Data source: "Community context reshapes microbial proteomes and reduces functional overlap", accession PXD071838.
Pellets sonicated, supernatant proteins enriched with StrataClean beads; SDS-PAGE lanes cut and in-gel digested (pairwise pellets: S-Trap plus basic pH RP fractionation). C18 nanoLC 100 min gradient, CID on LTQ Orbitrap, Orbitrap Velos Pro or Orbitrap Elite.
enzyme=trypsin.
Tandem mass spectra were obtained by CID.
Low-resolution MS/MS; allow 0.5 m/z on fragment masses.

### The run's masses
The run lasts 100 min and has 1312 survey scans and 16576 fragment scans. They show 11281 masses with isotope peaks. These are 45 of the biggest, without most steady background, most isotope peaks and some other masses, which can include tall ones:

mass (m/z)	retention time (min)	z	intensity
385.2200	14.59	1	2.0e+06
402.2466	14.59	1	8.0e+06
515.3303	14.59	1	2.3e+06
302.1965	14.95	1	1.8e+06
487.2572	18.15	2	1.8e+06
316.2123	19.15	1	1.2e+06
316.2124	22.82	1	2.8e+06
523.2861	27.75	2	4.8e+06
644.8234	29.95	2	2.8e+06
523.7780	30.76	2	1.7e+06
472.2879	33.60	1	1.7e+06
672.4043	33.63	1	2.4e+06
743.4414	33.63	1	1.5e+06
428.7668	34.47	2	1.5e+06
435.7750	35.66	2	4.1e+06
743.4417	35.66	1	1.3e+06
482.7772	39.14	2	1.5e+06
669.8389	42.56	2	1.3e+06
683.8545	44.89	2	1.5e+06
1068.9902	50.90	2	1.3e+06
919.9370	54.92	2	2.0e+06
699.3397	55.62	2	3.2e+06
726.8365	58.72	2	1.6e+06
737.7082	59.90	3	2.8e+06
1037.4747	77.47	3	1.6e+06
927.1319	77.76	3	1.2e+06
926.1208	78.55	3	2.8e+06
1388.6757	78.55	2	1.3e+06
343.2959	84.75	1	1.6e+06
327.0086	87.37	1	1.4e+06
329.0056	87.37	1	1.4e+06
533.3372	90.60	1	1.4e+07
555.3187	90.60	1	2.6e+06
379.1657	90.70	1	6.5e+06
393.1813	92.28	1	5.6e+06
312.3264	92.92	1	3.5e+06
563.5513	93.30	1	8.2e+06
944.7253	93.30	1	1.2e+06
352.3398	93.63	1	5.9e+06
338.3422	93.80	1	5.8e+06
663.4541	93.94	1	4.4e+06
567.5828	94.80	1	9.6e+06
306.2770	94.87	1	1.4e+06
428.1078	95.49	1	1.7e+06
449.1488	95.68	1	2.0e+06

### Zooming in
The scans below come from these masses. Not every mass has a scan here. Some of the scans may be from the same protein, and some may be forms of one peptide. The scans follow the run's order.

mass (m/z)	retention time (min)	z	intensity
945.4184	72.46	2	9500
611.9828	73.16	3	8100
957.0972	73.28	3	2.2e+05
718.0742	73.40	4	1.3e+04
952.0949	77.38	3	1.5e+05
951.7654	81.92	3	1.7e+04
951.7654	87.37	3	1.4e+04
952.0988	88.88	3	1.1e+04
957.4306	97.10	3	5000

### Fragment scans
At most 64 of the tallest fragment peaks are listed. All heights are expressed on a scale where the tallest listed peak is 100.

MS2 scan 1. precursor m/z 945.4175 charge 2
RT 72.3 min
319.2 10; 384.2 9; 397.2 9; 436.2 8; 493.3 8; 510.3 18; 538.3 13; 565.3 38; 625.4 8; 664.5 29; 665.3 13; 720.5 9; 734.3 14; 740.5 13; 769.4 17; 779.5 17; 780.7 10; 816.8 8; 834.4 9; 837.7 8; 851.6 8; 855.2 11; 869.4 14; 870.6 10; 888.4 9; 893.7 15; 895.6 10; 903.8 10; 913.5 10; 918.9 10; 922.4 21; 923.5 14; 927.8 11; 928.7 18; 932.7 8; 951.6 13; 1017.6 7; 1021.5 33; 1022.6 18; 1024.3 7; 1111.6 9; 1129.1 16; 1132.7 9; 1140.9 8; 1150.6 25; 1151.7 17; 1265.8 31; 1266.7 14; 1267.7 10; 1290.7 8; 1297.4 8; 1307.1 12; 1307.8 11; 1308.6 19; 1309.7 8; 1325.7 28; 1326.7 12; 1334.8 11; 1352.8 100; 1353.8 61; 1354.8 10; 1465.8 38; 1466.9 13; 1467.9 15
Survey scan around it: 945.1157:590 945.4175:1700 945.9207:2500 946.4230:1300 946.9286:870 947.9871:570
Candidate: GYGFISDEAGNDVFVHY [near certain, 99%]
Protein: Cold shock protein (Beta-ribbon, CspA family) (SAMN02745229_03043, A0A1M6AVD0, Butyrivibrio fibrisolvens)
Peak labels: 319.2 y2; 510.3 a5; 538.3 b5; 565.3 y4; 625.4 b6; 664.5 y5; 665.3 y5 isotope; 740.5 b7; 779.5 y6; 780.7 y6 isotope; 851.6 b8-H2O; 855.2 b16 2+; 869.4 b8; 870.6 b8 isotope; 893.7 y7; 922.4 b9-H2O; 923.5 b9-H2O isotope; 1021.5 y9; 1022.6 y9 isotope; 1111.6 b11; 1150.6 y10; 1151.7 y10 isotope; 1265.8 y11; 1266.7 y11 isotope; 1308.6 b13-NH3; 1309.7 b13-NH3 isotope; 1325.7 b13; 1326.7 b13 isotope; 1352.8 y12; 1353.8 y12 isotope; 1465.8 y13; 1466.9 y13 isotope

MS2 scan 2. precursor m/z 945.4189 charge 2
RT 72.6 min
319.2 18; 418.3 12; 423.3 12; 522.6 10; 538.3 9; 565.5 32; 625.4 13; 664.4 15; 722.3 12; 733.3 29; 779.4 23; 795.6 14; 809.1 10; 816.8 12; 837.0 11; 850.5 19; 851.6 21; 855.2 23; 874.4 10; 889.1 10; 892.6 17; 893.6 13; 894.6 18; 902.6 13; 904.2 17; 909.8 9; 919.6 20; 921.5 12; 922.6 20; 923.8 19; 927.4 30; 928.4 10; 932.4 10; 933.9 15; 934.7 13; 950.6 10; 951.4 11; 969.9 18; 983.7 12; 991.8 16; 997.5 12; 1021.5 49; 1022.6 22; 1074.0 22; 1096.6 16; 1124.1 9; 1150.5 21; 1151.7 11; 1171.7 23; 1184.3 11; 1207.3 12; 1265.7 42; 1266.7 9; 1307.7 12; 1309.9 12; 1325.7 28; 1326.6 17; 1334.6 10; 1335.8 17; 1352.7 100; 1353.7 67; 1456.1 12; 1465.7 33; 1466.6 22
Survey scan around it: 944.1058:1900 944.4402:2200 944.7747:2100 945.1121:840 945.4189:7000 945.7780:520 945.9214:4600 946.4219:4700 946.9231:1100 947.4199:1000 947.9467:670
The same precursor as scan 1 and at about the same time. Shared peaks include scan 1's y4, y5, y6, y9, y10, y11, y12 and y13.
Candidate: GYGFISDEAGNDVFVHY [near certain, 99%]
Protein: Cold shock protein (Beta-ribbon, CspA family) (SAMN02745229_03043, A0A1M6AVD0, Butyrivibrio fibrisolvens)
Peak labels: 319.2 y2; 418.3 y3; 538.3 b5; 565.5 y4; 625.4 b6; 664.4 y5; 722.3 b7-H2O; 779.4 y6; 950.6 y8; 997.5 b10; 1021.5 y9; 1022.6 y9 isotope; 1150.5 y10; 1265.7 y11; 1266.7 y11 isotope; 1325.7 b13; 1326.6 b13 isotope; 1334.6 y12-H2O; 1352.7 y12; 1353.7 y12 isotope; 1465.7 y13; 1466.6 y13 isotope

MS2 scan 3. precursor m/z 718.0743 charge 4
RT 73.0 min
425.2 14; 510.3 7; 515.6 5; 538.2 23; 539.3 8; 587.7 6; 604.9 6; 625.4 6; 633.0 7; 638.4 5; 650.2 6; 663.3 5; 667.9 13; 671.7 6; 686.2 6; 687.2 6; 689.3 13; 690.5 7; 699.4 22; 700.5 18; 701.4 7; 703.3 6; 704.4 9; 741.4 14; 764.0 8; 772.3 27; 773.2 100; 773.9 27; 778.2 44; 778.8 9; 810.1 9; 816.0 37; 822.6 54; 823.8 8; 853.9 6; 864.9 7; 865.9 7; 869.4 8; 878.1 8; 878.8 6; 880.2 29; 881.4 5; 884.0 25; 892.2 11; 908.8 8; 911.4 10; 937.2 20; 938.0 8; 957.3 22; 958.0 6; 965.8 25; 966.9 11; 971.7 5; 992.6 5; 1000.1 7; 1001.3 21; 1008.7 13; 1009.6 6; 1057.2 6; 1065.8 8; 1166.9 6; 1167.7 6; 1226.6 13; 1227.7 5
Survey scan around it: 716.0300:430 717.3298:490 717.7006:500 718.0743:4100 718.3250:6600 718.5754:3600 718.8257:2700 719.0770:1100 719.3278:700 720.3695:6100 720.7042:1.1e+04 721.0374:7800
Compared with scan 1, the neutral mass is about 979.45 Da heavier. The peaks in common include that scan's b5, b6 and b8.
Candidate: GYGFISDEAGNDVFVHYSGLNM(+15.99)EGFK [near certain, 99%]
Protein: Cold shock protein (Beta-ribbon, CspA family) (SAMN02745229_03043, A0A1M6AVD0, Butyrivibrio fibrisolvens)
Peak labels: 425.2 b4; 538.2 b5; 539.3 b5 isotope; 625.4 b6; 663.3 b13 2+; 667.9 y18 3+; 699.4 y12 2+; 741.4 y6; 773.2 y13 2+; 778.2 y21 3+; 816.0 y22 3+; 822.6 y14 2+; 869.4 b8; 880.2 y15 2+; 884.0 y24 3+; 911.4 y8; 937.2 y16 2+; 965.8 y17 2+; 1001.3 y18 2+; 1008.7 b19 2+; 1065.8 y19 2+; 1226.6 b12; 1227.7 b12 isotope

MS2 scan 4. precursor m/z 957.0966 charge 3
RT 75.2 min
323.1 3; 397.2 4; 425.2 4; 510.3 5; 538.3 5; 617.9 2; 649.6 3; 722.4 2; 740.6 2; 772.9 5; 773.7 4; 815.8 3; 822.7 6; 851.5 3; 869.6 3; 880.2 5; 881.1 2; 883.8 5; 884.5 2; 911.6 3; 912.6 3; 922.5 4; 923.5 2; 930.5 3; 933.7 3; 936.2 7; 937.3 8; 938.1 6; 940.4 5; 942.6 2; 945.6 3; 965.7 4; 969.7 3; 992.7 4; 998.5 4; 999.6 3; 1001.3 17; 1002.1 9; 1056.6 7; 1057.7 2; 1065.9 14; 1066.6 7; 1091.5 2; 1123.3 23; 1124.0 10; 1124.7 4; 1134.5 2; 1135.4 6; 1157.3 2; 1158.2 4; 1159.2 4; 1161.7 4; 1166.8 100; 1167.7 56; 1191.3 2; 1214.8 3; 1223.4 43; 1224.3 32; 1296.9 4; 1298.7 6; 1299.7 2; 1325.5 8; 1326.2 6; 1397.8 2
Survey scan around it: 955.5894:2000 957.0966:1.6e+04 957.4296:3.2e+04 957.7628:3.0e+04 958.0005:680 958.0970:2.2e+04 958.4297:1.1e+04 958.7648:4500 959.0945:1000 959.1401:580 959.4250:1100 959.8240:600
The same neutral mass as scan 3, at another charge, but 2 min later. Shared peaks include scan 3's b4, b5, y8, y13 2+, y17 2+, y18 2+ and y19 2+.
Candidate: GYGFISDEAGNDVFVHYSGLNM(+15.99)EGFK [near certain, 99%]
Protein: Cold shock protein (Beta-ribbon, CspA family) (SAMN02745229_03043, A0A1M6AVD0, Butyrivibrio fibrisolvens)
Peak labels: 425.2 b4; 538.3 b5; 772.9 y13 2+; 851.5 b8-H2O; 911.6 y8; 922.5 b9-H2O; 923.5 b9-H2O isotope; 940.4 b9; 965.7 y17 2+; 998.5 y9; 999.6 y9 isotope; 1001.3 y18 2+; 1065.9 y19 2+; 1123.3 y20 2+; 1161.7 y10; 1166.8 y21 2+; 1223.4 y22 2+; 1298.7 y11; 1299.7 y11 isotope; 1325.5 b13

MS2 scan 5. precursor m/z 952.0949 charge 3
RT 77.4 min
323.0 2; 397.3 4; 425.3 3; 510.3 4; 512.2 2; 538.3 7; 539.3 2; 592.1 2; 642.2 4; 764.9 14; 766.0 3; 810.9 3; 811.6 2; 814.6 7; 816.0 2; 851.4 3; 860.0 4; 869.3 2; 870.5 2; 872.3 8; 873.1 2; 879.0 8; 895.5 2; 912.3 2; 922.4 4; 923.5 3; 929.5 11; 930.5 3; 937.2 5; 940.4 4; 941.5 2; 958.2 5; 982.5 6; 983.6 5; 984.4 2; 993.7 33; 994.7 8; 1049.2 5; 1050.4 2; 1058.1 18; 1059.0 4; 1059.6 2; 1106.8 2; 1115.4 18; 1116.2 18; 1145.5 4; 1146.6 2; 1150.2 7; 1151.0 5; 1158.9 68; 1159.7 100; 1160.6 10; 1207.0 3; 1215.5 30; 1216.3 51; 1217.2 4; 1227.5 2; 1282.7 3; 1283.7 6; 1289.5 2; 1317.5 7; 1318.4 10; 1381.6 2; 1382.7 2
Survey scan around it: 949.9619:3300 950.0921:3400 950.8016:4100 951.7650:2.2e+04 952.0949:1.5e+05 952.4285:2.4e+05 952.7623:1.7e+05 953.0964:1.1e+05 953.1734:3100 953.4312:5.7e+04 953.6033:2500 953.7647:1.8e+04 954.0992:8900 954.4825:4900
Compared with scan 4, this peptide measures about 15.01 Da lighter. The peaks in common include scan 4's b4, b5 and b9. Moved by the same mass, divided by the ion's charge: scan 4's y13 2+ to 764.9, y17 2+ to 958.2, y18 2+ to 993.7, y19 2+ to 1058.1, y20 2+ to 1115.4.
Candidate: GYGFISDEAGN(+0.98)DVFVHYSGLNMEGFK [very likely, 90%]
Protein: Cold shock protein (Beta-ribbon, CspA family) (SAMN02745229_03043, A0A1M6AVD0, Butyrivibrio fibrisolvens)
Peak labels: 425.3 b4; 538.3 b5; 539.3 b5 isotope; 764.9 y13 2+; 814.6 y14 2+; 851.4 b8-H2O; 869.3 b8; 870.5 b8 isotope; 895.5 y8; 922.4 b9-H2O; 923.5 b9-H2O isotope; 929.5 y16 2+; 940.4 b9; 941.5 b9 isotope; 958.2 y17 2+; 982.5 y9; 993.7 y18 2+; 1058.1 y19 2+; 1115.4 y20 2+; 1145.5 y10; 1146.6 y10 isotope; 1158.9 y21 2+; 1215.5 y22 2+; 1227.5 b12; 1282.7 y11; 1317.5 y24 2+; 1381.6 y12; 1382.7 y12 isotope

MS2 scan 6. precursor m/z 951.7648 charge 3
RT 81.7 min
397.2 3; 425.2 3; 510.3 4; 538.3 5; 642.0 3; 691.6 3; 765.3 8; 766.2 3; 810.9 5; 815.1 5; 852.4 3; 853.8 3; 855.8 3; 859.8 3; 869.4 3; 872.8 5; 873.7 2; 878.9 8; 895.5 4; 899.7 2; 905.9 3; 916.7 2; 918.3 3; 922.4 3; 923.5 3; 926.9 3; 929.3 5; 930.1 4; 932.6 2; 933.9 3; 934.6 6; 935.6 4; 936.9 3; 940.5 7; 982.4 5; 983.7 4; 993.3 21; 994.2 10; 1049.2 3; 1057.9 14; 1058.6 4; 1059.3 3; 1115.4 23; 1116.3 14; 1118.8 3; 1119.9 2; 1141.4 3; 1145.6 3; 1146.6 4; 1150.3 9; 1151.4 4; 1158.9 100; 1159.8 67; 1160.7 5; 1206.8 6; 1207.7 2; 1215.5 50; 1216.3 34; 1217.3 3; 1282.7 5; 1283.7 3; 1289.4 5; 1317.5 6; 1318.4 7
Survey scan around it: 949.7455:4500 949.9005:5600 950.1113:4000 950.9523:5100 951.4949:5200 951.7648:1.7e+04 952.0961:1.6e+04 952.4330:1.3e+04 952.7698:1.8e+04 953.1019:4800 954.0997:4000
Compared with scan 5, the neutral mass is about 0.99 Da lighter. Recurring here: that scan's y9, y10, y11, y18 2+, y19 2+, y20 2+, y21 2+ and y22 2+.
Candidate: GYGFISDEAGNDVFVHYSGLNMEGFK [near certain, 99%]
Protein: Cold shock protein (Beta-ribbon, CspA family) (SAMN02745229_03043, A0A1M6AVD0, Butyrivibrio fibrisolvens)
Peak labels: 425.2 b4; 538.3 b5; 869.4 b8; 895.5 y8; 922.4 b9-H2O; 940.5 b9; 982.4 y9; 993.3 y18 2+; 1057.9 y19 2+; 1115.4 y20 2+; 1145.6 y10; 1158.9 y21 2+; 1215.5 y22 2+; 1282.7 y11; 1283.7 y11 isotope

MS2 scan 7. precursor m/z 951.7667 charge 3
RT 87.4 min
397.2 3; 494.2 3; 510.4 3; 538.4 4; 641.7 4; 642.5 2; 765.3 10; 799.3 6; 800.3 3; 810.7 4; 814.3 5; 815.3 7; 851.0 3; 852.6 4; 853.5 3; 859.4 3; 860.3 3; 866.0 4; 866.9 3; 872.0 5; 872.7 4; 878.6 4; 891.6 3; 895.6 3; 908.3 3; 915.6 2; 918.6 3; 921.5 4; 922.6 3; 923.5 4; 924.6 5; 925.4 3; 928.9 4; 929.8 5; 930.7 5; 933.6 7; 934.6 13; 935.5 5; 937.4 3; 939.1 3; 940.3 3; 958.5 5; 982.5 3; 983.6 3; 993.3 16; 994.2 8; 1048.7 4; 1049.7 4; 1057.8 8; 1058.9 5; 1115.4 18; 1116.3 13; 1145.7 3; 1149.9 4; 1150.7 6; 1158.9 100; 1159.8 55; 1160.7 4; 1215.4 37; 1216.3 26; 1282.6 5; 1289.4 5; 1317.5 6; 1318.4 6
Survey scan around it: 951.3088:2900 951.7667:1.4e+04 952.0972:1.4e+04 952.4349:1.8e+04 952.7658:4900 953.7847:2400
Same precursor as scan 6, but 6 min later. Recurring here: that scan's y9, y10, y11, y18 2+, y19 2+, y20 2+, y21 2+ and y22 2+.
Candidate: GYGFISDEAGNDVFVHYSGLNMEGFK [near certain, 99%]
Protein: Cold shock protein (Beta-ribbon, CspA family) (SAMN02745229_03043, A0A1M6AVD0, Butyrivibrio fibrisolvens)
Peak labels: 765.3 y13 2+; 872.0 y15 2+; 982.5 y9; 993.3 y18 2+; 1057.8 y19 2+; 1115.4 y20 2+; 1145.7 y10; 1158.9 y21 2+; 1215.4 y22 2+; 1282.6 y11

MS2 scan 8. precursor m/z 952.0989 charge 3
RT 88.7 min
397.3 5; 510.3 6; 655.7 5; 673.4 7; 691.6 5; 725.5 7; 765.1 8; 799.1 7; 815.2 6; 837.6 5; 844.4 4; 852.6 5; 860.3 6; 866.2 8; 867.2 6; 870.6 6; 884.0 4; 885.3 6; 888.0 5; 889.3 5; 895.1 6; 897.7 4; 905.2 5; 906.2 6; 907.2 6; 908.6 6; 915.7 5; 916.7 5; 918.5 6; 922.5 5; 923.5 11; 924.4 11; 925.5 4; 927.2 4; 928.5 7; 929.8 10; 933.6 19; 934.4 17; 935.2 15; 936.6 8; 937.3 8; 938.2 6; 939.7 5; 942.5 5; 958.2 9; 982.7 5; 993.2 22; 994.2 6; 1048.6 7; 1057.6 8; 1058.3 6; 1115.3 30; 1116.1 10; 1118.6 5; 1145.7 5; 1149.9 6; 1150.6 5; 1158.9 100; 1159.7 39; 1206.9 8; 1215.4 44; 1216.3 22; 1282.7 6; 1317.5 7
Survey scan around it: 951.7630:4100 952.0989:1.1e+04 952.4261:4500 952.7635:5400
Candidate: GYGFISDEAGNDVFVHYSGLNMEGFK with an M+1 precursor [likely, 65%]; GYGFISDEAGN(+0.98)DVFVHYSGLNMEGFK [long shot, 20%]
Protein: Cold shock protein (Beta-ribbon, CspA family) (SAMN02745229_03043, A0A1M6AVD0, Butyrivibrio fibrisolvens)
Peak labels, assuming the first: 765.1 y13 2+; 922.5 b9-H2O; 936.6 b17 2+; 982.7 y9; 993.2 y18 2+; 1057.6 y19 2+; 1115.3 y20 2+; 1145.7 y10; 1158.9 y21 2+; 1215.4 y22 2+; 1282.7 y11

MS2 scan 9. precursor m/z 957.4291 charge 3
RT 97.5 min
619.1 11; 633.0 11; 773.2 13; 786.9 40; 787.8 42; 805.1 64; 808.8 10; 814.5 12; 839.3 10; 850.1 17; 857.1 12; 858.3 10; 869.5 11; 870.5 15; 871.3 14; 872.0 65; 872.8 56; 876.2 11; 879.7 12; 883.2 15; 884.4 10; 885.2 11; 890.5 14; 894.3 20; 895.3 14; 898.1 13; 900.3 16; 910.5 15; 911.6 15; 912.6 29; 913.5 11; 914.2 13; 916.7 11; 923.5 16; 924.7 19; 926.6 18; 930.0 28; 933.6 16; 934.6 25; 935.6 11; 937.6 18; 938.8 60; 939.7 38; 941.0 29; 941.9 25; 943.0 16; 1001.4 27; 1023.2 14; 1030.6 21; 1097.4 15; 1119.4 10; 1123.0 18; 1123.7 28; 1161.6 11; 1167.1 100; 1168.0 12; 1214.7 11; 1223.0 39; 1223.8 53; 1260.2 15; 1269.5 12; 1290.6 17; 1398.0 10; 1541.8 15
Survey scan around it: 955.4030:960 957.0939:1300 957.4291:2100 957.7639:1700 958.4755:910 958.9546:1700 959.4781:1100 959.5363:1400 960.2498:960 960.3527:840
Compared with scan 3, this peptide measures about 1.00 Da heavier. The peaks in common include scan 3's b8, y13 2+, y16 2+ and y18 2+.
Candidate: GYGFISDEAGN(+0.98)DVFVHYSGLNM(+15.99)EGFK [toss-up, 60%]; GYGFISDEAGNDVFVHYSGLN(+0.98)M(+15.99)EGFK [long shot, 15%]; GYGFISDEAGNDVFVHYSGLNM(+15.99)EGFK with an M+1 precursor [long shot, 5%]
Protein: Cold shock protein (Beta-ribbon, CspA family) (SAMN02745229_03043, A0A1M6AVD0, Butyrivibrio fibrisolvens), if the peptide is right
Peak labels, assuming the first: 773.2 y13 2+; 786.9 b15 2+; 869.5 b8; 937.6 y16 2+; 938.8 y25 3+; 1001.4 y18 2+; 1123.7 y20 2+; 1161.6 y10; 1167.1 y21 2+; 1223.8 y22 2+

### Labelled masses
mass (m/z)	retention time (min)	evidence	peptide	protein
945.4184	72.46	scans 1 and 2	GYGFISDEAGNDVFVHY	Cold shock protein (Beta-ribbon, CspA family) (A0A1M6AVD0)
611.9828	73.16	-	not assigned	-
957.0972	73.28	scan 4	GYGFISDEAGNDVFVHYSGLNM(+15.99)EGFK	Cold shock protein (Beta-ribbon, CspA family) (A0A1M6AVD0)
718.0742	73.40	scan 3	GYGFISDEAGNDVFVHYSGLNM(+15.99)EGFK	Cold shock protein (Beta-ribbon, CspA family) (A0A1M6AVD0)
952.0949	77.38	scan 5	GYGFISDEAGN(+0.98)DVFVHYSGLNMEGFK	Cold shock protein (Beta-ribbon, CspA family) (A0A1M6AVD0)
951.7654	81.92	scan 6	GYGFISDEAGNDVFVHYSGLNMEGFK	Cold shock protein (Beta-ribbon, CspA family) (A0A1M6AVD0)
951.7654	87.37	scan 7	GYGFISDEAGNDVFVHYSGLNMEGFK	Cold shock protein (Beta-ribbon, CspA family) (A0A1M6AVD0)
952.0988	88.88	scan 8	GYGFISDEAGNDVFVHYSGLNMEGFK with an M+1 precursor (modification uncertain)	Cold shock protein (Beta-ribbon, CspA family) (A0A1M6AVD0)
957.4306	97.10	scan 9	GYGFISDEAGN(+0.98)DVFVHYSGLNM(+15.99)EGFK (uncertain)	Cold shock protein (Beta-ribbon, CspA family) (A0A1M6AVD0), if the peptide is right

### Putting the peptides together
- Scans 1, 2, 3, 4, 5, 6, 7 and 8: 2 peptides of Cold shock protein (Beta-ribbon, CspA family) (SAMN02745229_03043, A0A1M6AVD0, Butyrivibrio fibrisolvens). These scans cover residues 14-39 of its 66 residues. Scan 9 may belong here too.